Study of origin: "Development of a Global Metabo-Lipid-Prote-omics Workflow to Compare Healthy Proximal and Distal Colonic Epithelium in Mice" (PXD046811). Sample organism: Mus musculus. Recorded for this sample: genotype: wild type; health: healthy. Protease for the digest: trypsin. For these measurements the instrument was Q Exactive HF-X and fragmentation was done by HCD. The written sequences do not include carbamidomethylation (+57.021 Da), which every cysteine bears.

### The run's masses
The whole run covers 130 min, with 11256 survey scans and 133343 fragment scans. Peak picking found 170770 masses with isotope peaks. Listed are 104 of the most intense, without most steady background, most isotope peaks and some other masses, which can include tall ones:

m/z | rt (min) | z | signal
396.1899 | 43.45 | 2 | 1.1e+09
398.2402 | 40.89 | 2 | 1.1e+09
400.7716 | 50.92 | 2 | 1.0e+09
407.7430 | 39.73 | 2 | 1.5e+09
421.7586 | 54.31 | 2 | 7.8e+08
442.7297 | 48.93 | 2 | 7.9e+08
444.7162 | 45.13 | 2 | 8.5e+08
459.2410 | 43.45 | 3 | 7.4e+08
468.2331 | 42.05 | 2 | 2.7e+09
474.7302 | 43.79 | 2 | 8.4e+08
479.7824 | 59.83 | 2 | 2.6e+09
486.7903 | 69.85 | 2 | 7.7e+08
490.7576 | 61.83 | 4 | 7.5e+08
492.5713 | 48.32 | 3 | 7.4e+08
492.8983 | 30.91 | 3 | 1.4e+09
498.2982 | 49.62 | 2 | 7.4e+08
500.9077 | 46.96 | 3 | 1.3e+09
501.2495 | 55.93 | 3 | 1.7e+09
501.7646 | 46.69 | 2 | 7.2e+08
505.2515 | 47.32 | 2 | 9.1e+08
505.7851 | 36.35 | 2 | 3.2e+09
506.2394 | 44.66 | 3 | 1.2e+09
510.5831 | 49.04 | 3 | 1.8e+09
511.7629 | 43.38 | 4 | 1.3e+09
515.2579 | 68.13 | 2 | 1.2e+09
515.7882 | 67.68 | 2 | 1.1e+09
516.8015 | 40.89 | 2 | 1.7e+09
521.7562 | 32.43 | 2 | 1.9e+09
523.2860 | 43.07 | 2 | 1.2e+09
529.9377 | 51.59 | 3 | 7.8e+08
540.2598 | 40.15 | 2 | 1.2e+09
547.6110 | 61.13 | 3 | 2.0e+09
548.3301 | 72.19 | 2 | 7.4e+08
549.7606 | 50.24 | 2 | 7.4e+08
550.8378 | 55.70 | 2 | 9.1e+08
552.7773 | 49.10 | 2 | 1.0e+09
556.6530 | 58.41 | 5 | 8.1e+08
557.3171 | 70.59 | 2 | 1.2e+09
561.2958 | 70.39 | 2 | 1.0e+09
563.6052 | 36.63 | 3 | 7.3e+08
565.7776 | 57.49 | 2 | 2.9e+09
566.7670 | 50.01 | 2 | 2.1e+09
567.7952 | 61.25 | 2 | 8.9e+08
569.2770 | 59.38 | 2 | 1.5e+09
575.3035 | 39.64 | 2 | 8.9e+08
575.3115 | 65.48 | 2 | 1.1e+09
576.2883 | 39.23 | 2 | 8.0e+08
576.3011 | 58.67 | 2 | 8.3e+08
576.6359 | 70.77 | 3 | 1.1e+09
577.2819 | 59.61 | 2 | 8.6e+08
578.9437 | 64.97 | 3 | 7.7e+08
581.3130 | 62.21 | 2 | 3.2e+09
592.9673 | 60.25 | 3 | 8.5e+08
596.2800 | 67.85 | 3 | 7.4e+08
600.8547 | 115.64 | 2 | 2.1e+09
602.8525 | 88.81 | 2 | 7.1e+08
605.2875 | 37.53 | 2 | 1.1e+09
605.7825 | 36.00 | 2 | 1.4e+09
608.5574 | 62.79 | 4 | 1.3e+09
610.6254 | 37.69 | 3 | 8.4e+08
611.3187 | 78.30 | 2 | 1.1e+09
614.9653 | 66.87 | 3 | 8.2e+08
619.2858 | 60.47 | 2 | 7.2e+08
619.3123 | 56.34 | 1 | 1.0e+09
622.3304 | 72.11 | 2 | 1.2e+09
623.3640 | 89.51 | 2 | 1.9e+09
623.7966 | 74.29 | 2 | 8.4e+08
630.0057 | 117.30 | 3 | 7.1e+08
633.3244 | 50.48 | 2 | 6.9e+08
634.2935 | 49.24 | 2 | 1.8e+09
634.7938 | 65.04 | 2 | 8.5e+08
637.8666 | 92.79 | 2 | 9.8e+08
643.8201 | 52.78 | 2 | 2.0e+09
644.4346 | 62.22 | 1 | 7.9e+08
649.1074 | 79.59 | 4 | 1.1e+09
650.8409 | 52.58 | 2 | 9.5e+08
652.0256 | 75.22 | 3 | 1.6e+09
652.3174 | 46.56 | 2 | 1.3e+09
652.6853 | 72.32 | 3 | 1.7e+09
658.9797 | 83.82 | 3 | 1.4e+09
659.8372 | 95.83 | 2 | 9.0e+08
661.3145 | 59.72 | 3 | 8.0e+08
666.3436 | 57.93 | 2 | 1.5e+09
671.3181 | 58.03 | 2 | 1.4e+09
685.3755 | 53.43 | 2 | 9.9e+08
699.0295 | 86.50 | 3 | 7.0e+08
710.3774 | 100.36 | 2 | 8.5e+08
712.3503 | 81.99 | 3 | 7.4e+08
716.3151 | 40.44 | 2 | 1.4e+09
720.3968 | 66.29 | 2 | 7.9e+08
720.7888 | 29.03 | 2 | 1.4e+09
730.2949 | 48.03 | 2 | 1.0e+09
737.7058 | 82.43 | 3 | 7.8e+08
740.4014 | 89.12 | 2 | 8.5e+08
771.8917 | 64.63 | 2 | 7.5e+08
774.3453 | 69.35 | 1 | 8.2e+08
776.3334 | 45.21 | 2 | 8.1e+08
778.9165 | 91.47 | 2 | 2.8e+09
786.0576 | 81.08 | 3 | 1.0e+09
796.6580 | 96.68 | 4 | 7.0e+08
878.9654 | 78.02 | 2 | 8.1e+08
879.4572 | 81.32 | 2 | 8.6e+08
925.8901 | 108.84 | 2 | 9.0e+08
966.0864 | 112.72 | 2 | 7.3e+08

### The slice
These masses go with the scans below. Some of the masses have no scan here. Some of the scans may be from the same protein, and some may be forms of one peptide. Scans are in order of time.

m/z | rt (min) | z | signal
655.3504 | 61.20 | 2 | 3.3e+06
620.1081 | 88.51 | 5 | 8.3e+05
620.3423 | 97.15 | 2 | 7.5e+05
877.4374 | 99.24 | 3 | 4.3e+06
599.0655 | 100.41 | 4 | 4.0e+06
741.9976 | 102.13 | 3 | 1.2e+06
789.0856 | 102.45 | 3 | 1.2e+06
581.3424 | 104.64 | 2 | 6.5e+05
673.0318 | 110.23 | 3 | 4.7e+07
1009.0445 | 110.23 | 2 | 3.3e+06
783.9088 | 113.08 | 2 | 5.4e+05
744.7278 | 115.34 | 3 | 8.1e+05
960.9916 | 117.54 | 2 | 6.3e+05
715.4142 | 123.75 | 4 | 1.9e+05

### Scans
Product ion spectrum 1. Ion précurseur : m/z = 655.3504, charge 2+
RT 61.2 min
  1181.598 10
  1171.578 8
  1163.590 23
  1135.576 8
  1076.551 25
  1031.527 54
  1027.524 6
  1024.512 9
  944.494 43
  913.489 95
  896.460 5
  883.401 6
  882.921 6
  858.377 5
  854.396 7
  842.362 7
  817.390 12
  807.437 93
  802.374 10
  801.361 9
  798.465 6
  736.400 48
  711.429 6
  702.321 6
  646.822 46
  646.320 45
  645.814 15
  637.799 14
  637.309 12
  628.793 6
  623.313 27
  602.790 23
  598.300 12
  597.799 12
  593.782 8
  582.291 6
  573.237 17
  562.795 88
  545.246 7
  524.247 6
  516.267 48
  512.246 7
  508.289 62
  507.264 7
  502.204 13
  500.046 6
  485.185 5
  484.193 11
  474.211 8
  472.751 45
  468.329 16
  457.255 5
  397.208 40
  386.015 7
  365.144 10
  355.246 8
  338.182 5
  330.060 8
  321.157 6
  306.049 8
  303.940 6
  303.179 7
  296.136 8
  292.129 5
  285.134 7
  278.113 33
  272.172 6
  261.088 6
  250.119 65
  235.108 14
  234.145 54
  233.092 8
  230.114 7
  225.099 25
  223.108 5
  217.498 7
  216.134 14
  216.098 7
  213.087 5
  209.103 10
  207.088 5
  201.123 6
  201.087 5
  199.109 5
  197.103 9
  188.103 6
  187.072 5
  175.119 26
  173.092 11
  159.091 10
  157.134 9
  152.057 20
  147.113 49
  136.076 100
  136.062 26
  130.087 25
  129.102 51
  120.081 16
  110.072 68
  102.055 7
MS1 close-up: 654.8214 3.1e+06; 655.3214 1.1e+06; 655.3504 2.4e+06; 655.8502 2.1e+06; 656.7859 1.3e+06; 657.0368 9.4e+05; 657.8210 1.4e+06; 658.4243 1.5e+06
Matched peaks: {"147.113": "y1 +K", "234.145": "y2 +S", "397.208": "y3 +Y", "842.362": "y7", "355.246": "b3 +RVV", "468.329": "b4 +L", "711.429": "b6 +WG", "798.465": "b7 +S", "913.489": "b8 +D", "1076.551": "b9 +Y", "1163.590": "b10 +S", "582.291": "b10 2+", "129.102": "y1-H2O", "130.087": "y1-NH3", "216.134": "y2-H2O", "1135.576": "y10-H2O", "896.460": "b8-NH3", "136.076": "immonium Y", "159.091": "immonium W"}
Ranking: {"RVVLWGSDYSK": "very strong, 99%"}
Probably co-isolated: NYSHALDGLYR [z=2] - y1 175.119, b2 278.113, y2 338.182, b3 365.144, b4 502.204, y4 508.289, y5 623.313, y6 736.400, y7 807.437, b8 858.377, y8 944.494, y9 1031.527

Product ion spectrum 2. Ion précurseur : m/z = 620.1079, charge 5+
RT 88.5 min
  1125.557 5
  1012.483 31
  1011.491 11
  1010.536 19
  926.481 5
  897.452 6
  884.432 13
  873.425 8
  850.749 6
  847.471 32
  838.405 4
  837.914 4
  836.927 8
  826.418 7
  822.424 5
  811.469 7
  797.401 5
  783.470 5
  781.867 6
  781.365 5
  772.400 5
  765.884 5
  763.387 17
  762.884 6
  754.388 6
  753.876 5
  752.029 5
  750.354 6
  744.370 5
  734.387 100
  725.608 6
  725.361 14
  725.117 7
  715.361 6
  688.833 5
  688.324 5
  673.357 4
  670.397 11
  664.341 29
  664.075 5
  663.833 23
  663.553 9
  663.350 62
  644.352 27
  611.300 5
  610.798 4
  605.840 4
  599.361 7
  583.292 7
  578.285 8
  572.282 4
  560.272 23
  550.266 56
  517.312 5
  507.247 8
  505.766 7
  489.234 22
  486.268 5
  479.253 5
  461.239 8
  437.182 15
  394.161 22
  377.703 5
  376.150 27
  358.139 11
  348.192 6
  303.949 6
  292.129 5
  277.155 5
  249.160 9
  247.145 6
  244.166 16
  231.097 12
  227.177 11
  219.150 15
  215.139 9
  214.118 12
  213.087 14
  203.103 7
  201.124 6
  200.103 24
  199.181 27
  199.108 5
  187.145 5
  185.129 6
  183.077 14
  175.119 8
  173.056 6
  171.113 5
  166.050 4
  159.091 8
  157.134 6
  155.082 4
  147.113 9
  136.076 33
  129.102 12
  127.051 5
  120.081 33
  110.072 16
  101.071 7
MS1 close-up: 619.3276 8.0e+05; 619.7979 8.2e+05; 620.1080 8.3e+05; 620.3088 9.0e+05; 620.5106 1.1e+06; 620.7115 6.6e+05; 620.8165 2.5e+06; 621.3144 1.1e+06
Matched peaks: {"175.119": "y1 +R", "644.352": "y5", "772.400": "y6 +Q", "1010.536": "y8 +TH", "505.766": "y8 2+", "750.354": "y12 2+", "797.401": "y20 3+", "884.432": "y22 3+ +TC", "200.103": "b2 +AQ", "850.749": "b22 3+", "754.388": "y6-H2O", "377.703": "y6-H2O 2+", "183.077": "b2-NH3", "101.071": "immonium Q", "110.072": "immonium H", "120.081": "immonium F", "159.091": "immonium W"}
Ranking: {"AQFVTCGQDKLVHLWSSETHQPVWSR": "strong, 90%"}
Probably co-isolated: ETYLAILM(ox)DR [z=2] - b2 231.097, b3 394.161, y3 437.182, b4 507.247, y4 550.266, b5 578.285, y5 663.350, y6 734.387, y7 847.471

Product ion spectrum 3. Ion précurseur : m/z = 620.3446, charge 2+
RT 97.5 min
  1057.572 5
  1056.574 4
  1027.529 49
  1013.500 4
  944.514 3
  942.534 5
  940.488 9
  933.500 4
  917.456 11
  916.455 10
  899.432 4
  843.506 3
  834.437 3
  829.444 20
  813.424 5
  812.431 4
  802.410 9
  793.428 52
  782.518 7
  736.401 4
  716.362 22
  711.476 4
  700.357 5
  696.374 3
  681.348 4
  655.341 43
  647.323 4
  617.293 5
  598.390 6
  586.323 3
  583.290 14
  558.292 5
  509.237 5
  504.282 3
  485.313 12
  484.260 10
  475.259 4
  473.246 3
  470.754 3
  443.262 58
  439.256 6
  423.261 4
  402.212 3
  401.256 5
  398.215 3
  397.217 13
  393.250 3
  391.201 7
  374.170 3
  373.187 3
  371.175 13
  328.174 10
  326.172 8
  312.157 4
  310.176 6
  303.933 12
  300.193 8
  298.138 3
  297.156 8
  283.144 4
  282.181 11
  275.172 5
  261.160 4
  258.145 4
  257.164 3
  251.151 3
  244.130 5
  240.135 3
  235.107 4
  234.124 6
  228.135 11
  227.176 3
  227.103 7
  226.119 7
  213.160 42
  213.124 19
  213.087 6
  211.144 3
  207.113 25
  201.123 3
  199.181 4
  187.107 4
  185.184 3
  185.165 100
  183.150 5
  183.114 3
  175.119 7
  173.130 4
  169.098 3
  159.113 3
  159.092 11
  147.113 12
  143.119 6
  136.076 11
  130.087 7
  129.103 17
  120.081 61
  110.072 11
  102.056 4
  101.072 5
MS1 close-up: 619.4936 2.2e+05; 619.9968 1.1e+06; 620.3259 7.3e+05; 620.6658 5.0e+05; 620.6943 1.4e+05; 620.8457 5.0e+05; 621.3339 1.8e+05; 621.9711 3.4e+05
Matched peaks: {"147.113": "y1 +K", "310.176": "y2 +Y", "423.261": "y3 +I", "583.290": "y4 +C", "696.374": "y5 +I", "793.428": "y6 +P", "397.217": "y6 2+", "940.488": "y7 +F", "470.754": "y7 2+", "1027.529": "y8 +S", "213.160": "b2 +LV", "300.193": "b3 +S", "129.103": "y1-H2O", "130.087": "y1-NH3", "282.181": "b3-H2O", "185.165": "a2", "371.175": "PIC internal", "484.260": "PICI internal", "647.323": "PICIY internal", "120.081": "immonium F", "136.076": "immonium Y"}
Ranking: {"LVSFPICIYK": "very strong, 99%"}
Probably co-isolated: DKFPEVIINFPDPAQK [z=3] - b2 244.130, y2 275.172, b3 391.201, y4 443.262, y5 558.292, b5 617.293, y6 655.341, b6 716.362, y7 802.410, b7 829.444, y8 916.455, b8 942.534, b9 1056.574

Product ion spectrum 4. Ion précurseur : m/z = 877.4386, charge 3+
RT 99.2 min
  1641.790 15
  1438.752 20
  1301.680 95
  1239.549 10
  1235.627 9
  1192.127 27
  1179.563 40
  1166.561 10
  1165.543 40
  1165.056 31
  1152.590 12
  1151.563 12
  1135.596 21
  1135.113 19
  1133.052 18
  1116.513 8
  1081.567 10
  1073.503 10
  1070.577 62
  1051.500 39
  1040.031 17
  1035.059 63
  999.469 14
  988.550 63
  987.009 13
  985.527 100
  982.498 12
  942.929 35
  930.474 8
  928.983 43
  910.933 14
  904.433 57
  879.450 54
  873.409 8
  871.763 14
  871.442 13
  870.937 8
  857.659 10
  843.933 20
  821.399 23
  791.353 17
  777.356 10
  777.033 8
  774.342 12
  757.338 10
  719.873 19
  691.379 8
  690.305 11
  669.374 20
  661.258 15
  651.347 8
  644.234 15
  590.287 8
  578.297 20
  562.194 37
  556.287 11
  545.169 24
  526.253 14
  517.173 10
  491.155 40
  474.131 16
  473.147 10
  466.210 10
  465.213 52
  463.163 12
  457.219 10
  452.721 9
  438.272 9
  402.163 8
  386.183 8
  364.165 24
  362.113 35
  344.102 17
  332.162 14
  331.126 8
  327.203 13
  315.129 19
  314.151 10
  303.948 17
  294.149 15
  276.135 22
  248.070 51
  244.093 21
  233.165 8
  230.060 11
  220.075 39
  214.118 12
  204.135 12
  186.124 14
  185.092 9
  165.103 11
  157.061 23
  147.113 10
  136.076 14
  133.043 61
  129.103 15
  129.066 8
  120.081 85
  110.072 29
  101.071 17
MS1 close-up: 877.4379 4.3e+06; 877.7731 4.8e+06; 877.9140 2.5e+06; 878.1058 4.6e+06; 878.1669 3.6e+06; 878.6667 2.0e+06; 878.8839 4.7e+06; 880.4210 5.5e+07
Matched peaks: {"147.113": "y1 +K", "204.135": "y2 +G", "364.165": "y3 +C", "465.213": "y4 +T", "578.297": "y5 +I", "691.379": "y6 +L", "988.550": "y9 +PSL", "1301.680": "y12 +PTD", "651.347": "y12 2+", "719.873": "y13 2+ +H", "843.933": "y15 2+ +TF", "879.450": "y16 2+ +A", "928.983": "y17 2+ +V", "985.527": "y18 2+ +L", "1035.059": "y19 2+ +V", "1070.577": "y20 2+ +A", "1192.127": "y22 2+ +NE", "1235.627": "y23 2+ +S", "248.070": "b2 +CS", "362.113": "b3 +N", "491.155": "b4 +E", "562.194": "b5 +A", "661.258": "b6 +V", "774.342": "b7 +L", "873.409": "b8 +V", "129.103": "y1-H2O", "186.124": "y2-H2O", "870.937": "y16-NH3 2+", "230.060": "b2-H2O", "344.102": "b3-H2O", "473.147": "b4-H2O", "474.131": "b4-NH3", "545.169": "b5-NH3", "644.234": "b6-NH3", "133.043": "a1", "220.075": "a2", "463.163": "a4", "871.442": "p-H2O 3+", "871.763": "p-NH3 3+", "185.092": "PS internal", "244.093": "NE internal", "315.129": "NEA internal", "331.126": "SNE internal", "386.183": "TFH internal", "402.163": "SNEA internal", "457.219": "ATFH internal", "110.072": "immonium H", "120.081": "immonium F"}
Ranking: {"CSNEAVLVATFHPTDPSLLITCGK": "very strong, 99%"}
Probably co-isolated: FRCPETLFQPSFIGMESAGIHETTYNSIM(ox)K [z=4] - y2 294.149, b5 690.305, b6 791.353, b7 904.433, b8 1051.500, b9 1179.563

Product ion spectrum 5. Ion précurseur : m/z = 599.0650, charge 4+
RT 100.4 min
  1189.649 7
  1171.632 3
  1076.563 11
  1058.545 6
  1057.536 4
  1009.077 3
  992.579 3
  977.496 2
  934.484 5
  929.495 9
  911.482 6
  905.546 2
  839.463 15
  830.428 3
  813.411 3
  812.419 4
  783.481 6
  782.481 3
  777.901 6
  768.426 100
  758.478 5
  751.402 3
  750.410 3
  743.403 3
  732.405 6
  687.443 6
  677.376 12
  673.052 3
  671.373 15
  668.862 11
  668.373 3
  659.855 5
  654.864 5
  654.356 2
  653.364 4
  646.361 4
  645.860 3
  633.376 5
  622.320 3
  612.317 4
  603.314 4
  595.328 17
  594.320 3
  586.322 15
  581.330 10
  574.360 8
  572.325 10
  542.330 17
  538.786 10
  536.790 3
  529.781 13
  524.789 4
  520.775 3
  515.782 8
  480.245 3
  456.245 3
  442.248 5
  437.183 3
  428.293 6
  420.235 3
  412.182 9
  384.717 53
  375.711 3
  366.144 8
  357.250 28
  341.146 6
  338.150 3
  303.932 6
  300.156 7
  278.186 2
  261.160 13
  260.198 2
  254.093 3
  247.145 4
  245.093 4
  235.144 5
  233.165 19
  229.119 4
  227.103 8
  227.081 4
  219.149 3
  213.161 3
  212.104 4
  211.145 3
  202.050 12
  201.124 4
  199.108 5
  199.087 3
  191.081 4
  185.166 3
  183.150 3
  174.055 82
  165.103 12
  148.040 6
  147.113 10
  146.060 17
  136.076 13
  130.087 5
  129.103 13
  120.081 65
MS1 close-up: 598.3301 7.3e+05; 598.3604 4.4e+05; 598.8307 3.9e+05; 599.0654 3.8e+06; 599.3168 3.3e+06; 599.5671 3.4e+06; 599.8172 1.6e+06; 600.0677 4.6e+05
Matched peaks: {"147.113": "y1 +K", "260.198": "y2 +L", "357.250": "y3 +P", "542.330": "y5 +NA", "671.373": "y6 +E", "768.426": "y7 +P", "384.717": "y7 2+", "839.463": "y8 +A", "420.235": "y8 2+", "1057.536": "y9 +W(diox)", "830.428": "b7", "929.495": "b8 +V", "1076.563": "b9 +F", "538.786": "b9 2+", "1189.649": "b10 +I", "595.328": "b10 2+", "668.862": "b11 2+ +F", "777.901": "b12 2+ +W(diox)", "813.411": "b13 2+ +A", "129.103": "y1-H2O", "130.087": "y1-NH3", "653.364": "y6-H2O", "750.410": "y7-H2O", "751.402": "y7-NH3", "375.711": "y7-H2O 2+", "456.245": "b4-NH3", "812.419": "b7-H2O", "911.482": "b8-H2O", "1058.545": "b9-H2O", "529.781": "b9-H2O 2+", "1171.632": "b10-H2O", "586.322": "b10-H2O 2+", "659.855": "b11-H2O 2+", "183.150": "PL-CO internal", "185.166": "LV-CO internal", "199.108": "PE-CO internal", "201.124": "DL-CO internal", "211.145": "PL internal", "213.161": "LV internal", "219.149": "VF-CO internal", "227.103": "PE internal", "229.119": "DL internal", "233.165": "FI-CO internal", "247.145": "VF internal", "261.160": "FI internal", "338.150": "FW(diox)-CO internal", "341.146": "PEN internal", "366.144": "FW(diox) internal", "412.182": "APEN internal", "437.183": "FW(diox)A internal", "622.320": "PENAPL internal", "120.081": "immonium F"}
Ranking: {"ESKKEDLVFIFW(diox)APENAPLK": "strong, 90%"}

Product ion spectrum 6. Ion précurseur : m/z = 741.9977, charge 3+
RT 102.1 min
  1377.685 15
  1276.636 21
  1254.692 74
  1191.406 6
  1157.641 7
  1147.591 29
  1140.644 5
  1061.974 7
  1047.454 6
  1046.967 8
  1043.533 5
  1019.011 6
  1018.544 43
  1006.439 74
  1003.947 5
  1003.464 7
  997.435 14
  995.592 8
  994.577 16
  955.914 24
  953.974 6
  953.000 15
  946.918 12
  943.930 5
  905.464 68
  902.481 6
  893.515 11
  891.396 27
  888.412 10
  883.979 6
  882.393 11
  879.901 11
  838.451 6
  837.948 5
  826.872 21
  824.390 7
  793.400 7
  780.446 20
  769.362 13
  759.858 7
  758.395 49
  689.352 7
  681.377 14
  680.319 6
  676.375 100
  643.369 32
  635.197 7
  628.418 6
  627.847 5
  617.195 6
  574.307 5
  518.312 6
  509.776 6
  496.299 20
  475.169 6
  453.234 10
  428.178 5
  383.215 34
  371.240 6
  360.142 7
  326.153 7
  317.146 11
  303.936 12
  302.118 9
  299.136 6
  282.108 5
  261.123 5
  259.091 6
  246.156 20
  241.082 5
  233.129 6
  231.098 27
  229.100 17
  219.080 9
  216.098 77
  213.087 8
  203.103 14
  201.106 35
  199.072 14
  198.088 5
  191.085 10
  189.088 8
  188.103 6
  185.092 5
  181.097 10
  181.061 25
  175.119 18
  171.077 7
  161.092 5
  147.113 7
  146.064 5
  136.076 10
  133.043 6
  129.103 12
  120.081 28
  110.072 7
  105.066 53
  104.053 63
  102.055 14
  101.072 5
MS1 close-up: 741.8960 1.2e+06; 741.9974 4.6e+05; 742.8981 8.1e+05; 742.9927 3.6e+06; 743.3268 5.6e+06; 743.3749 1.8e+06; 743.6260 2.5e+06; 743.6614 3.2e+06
Matched peaks: {"147.113": "y1 +K", "680.319": "y5", "793.400": "y6 +I", "1043.533": "y8 +HL", "759.858": "y12 2+", "824.390": "y13 2+ +E", "888.412": "y14 2+ +Q", "1003.464": "y16 2+ +TE", "1046.967": "y17 2+ +S", "219.080": "b2 +MS", "129.103": "y1-H2O", "879.901": "y14-NH3 2+", "943.930": "y15-H2O 2+", "302.118": "b3-H2O", "191.085": "a2", "101.072": "immonium Q", "102.055": "immonium E", "104.053": "immonium M", "110.072": "immonium H", "133.043": "immonium C(cam)"}
Ranking: {"MSTEQENTEMHLIECMLK": "strong, 90%"}
Probably co-isolated: MPPYTIVYFPVR [z=2] - y1 175.119, b2 229.100, b3 326.153, y3 371.240, y4 518.312, y5 681.377, y6 780.446, y8 994.577, y9 1157.641, y10 1254.692

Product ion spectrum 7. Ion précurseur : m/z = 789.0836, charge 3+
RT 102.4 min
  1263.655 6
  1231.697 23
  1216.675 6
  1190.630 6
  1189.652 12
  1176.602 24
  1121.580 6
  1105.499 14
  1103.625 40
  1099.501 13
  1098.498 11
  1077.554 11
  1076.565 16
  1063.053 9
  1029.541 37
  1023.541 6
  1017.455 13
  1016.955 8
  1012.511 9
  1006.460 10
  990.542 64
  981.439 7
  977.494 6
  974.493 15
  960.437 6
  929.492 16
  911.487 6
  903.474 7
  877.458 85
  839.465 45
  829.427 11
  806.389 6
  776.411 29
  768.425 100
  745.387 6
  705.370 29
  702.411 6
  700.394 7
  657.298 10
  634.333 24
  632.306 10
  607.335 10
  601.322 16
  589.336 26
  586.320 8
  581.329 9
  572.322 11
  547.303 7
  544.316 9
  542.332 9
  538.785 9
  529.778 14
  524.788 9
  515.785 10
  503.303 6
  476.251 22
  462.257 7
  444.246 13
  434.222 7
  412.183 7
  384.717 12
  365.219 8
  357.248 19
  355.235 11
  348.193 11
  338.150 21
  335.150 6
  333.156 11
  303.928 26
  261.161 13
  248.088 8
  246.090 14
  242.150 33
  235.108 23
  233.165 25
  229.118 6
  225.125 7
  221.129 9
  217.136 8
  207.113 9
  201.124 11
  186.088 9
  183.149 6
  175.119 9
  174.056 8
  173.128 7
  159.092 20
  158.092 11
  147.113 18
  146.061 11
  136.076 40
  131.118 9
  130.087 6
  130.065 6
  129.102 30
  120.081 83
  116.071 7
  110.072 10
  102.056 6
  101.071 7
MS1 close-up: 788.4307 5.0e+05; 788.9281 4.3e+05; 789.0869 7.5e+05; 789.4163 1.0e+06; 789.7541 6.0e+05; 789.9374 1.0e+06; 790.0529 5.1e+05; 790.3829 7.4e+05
Matched peaks: {"147.113": "y1 +K", "357.248": "y3 +PL", "542.332": "y5 +NA", "768.425": "y7 +PE", "384.717": "y7 2+", "839.465": "y8 +A", "1029.541": "y9 +W(kyn)", "1176.602": "y10 +F", "929.492": "b8", "1076.565": "b9 +F", "538.785": "b9 2+", "1189.652": "b10 +I", "129.102": "y1-H2O", "130.087": "y1-NH3", "1012.511": "y9-NH3", "911.487": "b8-H2O", "529.778": "b9-H2O 2+", "586.320": "b10-H2O 2+", "903.474": "b15-H2O 2+", "102.056": "a1", "412.183": "APEN internal", "120.081": "immonium F", "159.092": "immonium W"}
Ranking: {"ESKKEDLVFIFW(kyn)APENAPLK": "weak, 40%"}

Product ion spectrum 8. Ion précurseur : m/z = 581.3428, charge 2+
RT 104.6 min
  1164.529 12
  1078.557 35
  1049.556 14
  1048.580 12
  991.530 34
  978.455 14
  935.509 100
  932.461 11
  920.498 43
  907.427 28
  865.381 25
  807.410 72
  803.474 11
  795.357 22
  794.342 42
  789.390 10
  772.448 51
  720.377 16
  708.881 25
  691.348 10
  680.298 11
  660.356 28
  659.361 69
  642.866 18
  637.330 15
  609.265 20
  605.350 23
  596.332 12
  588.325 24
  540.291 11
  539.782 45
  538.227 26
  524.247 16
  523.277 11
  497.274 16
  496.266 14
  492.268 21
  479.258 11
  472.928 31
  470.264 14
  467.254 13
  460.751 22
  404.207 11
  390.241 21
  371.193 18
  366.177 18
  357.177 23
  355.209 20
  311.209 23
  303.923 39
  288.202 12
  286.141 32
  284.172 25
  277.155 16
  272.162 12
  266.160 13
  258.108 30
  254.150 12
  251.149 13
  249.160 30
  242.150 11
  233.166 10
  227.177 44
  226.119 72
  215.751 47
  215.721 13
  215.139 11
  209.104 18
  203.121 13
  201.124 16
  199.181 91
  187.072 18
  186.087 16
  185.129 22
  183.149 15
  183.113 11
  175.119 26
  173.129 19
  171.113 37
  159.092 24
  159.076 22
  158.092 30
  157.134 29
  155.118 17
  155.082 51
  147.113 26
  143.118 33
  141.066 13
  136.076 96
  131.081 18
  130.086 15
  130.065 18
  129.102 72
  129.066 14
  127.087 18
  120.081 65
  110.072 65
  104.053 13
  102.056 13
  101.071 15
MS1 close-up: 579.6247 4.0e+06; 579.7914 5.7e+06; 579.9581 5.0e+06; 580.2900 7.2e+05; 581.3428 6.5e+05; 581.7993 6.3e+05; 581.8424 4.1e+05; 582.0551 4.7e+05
Matched peaks: {"175.119": "y1 +R", "288.202": "y2 +I", "588.325": "y4 +NW", "659.361": "y5 +A", "772.448": "y6 +L", "935.509": "y7 +Y", "227.177": "b2 +LL", "390.241": "b3 +Y", "158.092": "y1-NH3", "199.181": "a2", "136.076": "immonium Y", "159.092": "immonium W"}
Ranking: {"LLYLANWIR": "very strong, 99%"}

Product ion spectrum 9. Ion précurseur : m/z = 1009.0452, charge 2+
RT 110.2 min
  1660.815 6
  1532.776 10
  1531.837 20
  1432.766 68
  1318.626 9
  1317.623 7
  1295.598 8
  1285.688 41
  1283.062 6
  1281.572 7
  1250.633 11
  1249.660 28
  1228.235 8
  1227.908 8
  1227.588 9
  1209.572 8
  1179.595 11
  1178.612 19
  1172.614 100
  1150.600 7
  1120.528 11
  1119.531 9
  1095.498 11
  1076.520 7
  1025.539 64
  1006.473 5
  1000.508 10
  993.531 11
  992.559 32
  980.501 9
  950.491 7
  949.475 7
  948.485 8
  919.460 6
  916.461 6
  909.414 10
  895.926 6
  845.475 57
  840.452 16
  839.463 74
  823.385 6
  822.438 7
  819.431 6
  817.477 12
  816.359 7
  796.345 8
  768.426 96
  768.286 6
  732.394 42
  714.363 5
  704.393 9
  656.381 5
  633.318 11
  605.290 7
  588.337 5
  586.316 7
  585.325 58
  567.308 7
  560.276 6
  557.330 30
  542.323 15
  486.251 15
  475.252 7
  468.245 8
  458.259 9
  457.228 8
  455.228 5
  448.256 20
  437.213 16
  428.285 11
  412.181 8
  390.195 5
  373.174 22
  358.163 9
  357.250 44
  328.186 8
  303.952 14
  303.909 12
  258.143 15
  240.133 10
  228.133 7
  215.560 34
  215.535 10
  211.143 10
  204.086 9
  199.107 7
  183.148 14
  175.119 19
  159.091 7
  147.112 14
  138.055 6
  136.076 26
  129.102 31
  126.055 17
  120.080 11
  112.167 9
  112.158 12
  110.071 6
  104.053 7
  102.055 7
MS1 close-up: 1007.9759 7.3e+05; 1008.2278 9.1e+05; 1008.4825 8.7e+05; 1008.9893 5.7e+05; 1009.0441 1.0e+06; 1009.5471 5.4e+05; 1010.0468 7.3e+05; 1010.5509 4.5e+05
Against scan 5, this peptide measures about 376.16 Da lighter. The peaks in common include that scan's y1, y3, y5, y7 and y8.
Matched peaks: {"147.112": "y1 +K", "357.250": "y3 +PL", "428.285": "y4 +A", "542.323": "y5 +N", "768.426": "y7 +PE", "839.463": "y8 +A", "1025.539": "y9 +W", "1172.614": "y10 +F", "1285.688": "y11 +I", "1432.766": "y12 +F", "1531.837": "y13 +V", "258.143": "b2 +KE", "373.174": "b3 +D", "486.251": "b4 +L", "585.325": "b5 +V", "732.394": "b6 +F", "845.475": "b7 +I", "992.559": "b8 +F", "1178.612": "b9 +W", "1249.660": "b10 +A", "1660.815": "b14", "129.102": "y1-H2O", "822.438": "y8-NH3", "240.133": "b2-H2O", "468.245": "b4-H2O", "567.308": "b5-H2O", "458.259": "a4", "557.330": "a5", "704.393": "a6", "817.477": "a7", "183.148": "PL-CO internal", "211.143": "PL internal", "328.186": "DLV internal", "358.163": "EDL internal", "412.181": "APEN internal", "457.228": "EDLV internal", "475.252": "DLVF internal", "102.055": "immonium E", "120.080": "immonium F", "159.091": "immonium W"}
Ranking: {"KEDLVFIFWAPENAPLK": "very strong, 99%"}

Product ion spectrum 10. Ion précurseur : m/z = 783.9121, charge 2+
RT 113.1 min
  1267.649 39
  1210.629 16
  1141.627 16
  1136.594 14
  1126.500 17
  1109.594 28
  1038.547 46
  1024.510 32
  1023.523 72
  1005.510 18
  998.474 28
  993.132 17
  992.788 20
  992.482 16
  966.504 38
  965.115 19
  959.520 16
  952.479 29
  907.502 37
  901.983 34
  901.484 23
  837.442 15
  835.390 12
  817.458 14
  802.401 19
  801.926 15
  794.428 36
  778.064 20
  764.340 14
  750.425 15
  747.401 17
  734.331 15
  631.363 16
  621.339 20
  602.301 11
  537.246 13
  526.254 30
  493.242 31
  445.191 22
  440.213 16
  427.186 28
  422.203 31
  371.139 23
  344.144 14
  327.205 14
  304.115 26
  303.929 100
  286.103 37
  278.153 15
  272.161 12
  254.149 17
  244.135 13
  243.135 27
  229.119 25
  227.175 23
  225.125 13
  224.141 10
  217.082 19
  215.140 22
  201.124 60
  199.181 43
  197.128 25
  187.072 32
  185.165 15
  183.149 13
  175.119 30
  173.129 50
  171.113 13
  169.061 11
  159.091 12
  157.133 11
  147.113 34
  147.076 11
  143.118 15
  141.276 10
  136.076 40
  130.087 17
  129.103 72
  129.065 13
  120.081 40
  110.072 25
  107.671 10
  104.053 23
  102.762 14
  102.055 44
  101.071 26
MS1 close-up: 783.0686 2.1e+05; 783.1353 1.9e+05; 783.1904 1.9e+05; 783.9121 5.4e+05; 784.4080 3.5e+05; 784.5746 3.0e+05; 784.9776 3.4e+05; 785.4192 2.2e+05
Matched peaks: {"147.113": "y1 +K", "631.363": "y5", "794.428": "y6 +Y", "907.502": "y7 +L", "1038.547": "y8 +M", "1109.594": "y9 +A", "1210.629": "y10 +T", "1267.649": "y11 +G", "187.072": "b2 +EG", "129.103": "y1-H2O", "130.087": "y1-NH3", "169.061": "b2-H2O", "440.213": "b5-H2O", "102.055": "a1", "272.161": "a3", "104.053": "immonium M", "136.076": "immonium Y"}
Ranking: {"EGLGTAMLYELIEK": "very strong, 99%"}

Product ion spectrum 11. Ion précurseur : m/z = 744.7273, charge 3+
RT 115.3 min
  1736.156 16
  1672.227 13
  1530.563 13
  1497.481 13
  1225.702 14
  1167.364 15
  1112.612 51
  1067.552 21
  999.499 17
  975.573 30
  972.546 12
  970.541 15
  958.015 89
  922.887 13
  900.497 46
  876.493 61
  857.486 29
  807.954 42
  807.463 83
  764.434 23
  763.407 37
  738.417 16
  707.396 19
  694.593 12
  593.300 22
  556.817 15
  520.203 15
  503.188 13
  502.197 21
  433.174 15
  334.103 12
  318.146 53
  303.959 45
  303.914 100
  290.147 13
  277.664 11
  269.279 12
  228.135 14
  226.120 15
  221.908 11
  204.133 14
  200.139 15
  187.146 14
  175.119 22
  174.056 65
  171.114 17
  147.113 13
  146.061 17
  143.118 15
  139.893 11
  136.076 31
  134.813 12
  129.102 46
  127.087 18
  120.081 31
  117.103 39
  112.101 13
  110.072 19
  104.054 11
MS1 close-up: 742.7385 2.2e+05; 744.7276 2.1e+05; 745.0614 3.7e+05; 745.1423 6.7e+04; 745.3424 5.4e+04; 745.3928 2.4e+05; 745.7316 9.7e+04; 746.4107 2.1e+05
Matched peaks: {"175.119": "y1 +R", "290.147": "y2 +D", "593.300": "y5 +GVF", "763.407": "y7 +GL", "876.493": "y8 +L", "975.573": "y9 +V", "1112.612": "y10 +H", "556.817": "y10 2+", "1225.702": "y11 +L", "707.396": "y13 2+ +ST", "807.463": "y15 2+ +SL", "900.497": "y17 2+ +SV", "958.015": "y18 2+ +D", "318.146": "b2 +VW(diox)", "433.174": "b3 +D", "520.203": "b4 +S", "502.197": "b4-H2O", "143.118": "LG-CO internal", "171.114": "LG internal", "228.135": "GLG internal", "334.103": "W(diox)D internal", "110.072": "immonium H", "120.081": "immonium F"}
Ranking: {"VW(diox)DSVSLSTLHVLGLGVFDR": "strong, 90%"}

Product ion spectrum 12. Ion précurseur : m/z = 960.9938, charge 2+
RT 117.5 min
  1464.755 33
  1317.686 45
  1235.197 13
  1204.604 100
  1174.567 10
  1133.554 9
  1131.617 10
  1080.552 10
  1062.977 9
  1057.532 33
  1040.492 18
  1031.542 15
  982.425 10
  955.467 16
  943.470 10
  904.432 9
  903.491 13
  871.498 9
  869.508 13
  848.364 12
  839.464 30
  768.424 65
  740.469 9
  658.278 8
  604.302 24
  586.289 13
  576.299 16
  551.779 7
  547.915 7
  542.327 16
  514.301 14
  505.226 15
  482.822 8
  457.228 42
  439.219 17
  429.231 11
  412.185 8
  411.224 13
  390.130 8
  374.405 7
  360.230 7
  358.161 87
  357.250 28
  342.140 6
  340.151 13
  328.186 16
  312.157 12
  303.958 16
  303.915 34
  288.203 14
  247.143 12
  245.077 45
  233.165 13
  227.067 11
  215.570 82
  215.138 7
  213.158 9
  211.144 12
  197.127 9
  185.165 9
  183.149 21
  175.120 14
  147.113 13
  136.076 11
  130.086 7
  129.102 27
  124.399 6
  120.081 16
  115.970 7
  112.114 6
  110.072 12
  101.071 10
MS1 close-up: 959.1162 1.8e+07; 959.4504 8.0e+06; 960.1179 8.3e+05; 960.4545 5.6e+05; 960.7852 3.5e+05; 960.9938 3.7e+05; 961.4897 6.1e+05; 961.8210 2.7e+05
Relative to scan 5, the neutral mass is about 472.26 Da lighter. The peaks in common include scan 5's y1, y3, y5, y7, y8 and y9. Shifted by that mass: scan 5's b7 to 358.161 (b3 here), b8 to 457.228 (b4 here), b9 to 604.302 (b5 here).
Matched peaks: {"147.113": "y1 +K", "357.250": "y3 +PL", "542.327": "y5 +NA", "768.424": "y7 +PE", "839.464": "y8 +A", "1057.532": "y9 +W(diox)", "1204.604": "y10 +F", "1317.686": "y11 +I", "1464.755": "y12 +F", "245.077": "b2 +ED", "358.161": "b3 +L", "457.228": "b4 +V", "604.302": "b5 +F", "129.102": "y1-H2O", "130.086": "y1-NH3", "227.067": "b2-H2O", "340.151": "b3-H2O", "439.219": "b4-H2O", "586.289": "b5-H2O", "429.231": "a4", "576.299": "a5", "183.149": "PL-CO internal", "185.165": "LV-CO internal", "211.144": "PL internal", "213.158": "LV internal", "247.143": "VF internal", "328.186": "DLV internal", "360.230": "LVF internal", "412.185": "APEN internal", "120.081": "immonium F"}
Ranking: {"EDLVFIFW(diox)APENAPLK": "strong, 90%"}

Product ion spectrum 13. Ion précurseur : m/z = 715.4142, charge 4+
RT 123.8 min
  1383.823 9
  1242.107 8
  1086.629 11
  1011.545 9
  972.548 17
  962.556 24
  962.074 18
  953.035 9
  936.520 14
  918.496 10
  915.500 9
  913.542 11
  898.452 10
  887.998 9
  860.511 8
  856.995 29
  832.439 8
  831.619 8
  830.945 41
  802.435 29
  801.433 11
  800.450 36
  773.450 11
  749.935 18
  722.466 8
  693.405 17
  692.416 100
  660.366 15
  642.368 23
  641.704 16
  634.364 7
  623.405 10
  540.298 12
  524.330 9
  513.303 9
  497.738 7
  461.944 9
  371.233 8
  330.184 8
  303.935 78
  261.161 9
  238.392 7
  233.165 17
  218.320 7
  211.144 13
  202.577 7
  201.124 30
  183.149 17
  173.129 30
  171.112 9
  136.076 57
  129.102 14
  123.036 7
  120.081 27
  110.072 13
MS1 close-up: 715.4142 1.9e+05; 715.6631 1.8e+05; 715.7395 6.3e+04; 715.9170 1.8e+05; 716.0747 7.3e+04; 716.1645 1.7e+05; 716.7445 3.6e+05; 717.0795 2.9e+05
Matched peaks: {"524.330": "y4", "623.405": "y5 +V", "722.466": "y6 +V", "1383.823": "y12", "692.416": "y12 2+", "461.944": "y12 3+", "749.935": "y13 2+ +D", "800.450": "y14 2+ +T", "856.995": "y15 2+ +L", "913.542": "y16 2+ +L", "962.074": "y17 2+ +P", "641.704": "y17 3+", "261.161": "b2 +FL", "660.366": "b6", "773.450": "b7 +L", "936.520": "b8 +Y", "330.184": "b3-H2O", "642.368": "b6-H2O", "918.496": "b8-H2O", "233.165": "a2", "173.129": "LS-CO internal", "183.149": "PL-CO internal", "201.124": "LS internal", "211.144": "PL internal", "110.072": "immonium H", "120.081": "immonium F", "136.076": "immonium Y"}
Ranking: {"FLSLQALYPLLTDPSLNLHVVHLVR": "very strong, 99%"}

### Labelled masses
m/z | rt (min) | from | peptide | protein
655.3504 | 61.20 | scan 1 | RVVLWGSDYSK | Eml2
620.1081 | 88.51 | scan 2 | AQFVTCGQDKLVHLWSSETHQPVWSR | Eml2
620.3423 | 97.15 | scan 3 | LVSFPICIYK | Lrrc20
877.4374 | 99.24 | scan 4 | CSNEAVLVATFHPTDPSLLITCGK | Eml2
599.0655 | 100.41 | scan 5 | ESKKEDLVFIFW(diox)APENAPLK | Cfl1
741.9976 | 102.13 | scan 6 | MSTEQENTEMHLIECMLK | Csprs (or a close relative)
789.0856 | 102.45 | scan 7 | ESKKEDLVFIFW(kyn)APENAPLK (only a guess) | Cfl1, if the peptide is right
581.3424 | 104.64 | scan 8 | LLYLANWIR | Kdelr3
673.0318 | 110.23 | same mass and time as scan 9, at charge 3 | KEDLVFIFWAPENAPLK | Cfl1
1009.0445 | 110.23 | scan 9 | KEDLVFIFWAPENAPLK | Cfl1
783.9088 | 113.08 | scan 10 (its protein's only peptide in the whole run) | EGLGTAMLYELIEK | Rnf25 (rests on one peptide)
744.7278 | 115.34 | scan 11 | VW(diox)DSVSLSTLHVLGLGVFDR | Eml2
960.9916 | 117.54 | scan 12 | EDLVFIFW(diox)APENAPLK | Cfl1
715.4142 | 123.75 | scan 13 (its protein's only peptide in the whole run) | FLSLQALYPLLTDPSLNLHVVHLVR | Chst4 (rests on one peptide)

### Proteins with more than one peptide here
- Scans 1, 2, 4 and 11: 4 peptides of Echinoderm microtubule-associated protein-like 2 (Eml2, Q7TNG5). These scans cover residues 141-160, 203-226, 317-327 and 390-415 of its 649 residues.
- Scans 5, 9 and 12: 3 peptides of Cofilin-1 (Cfl1, P18760). These scans cover residues 93-112 of its 166 residues. Scan 7 may belong here too.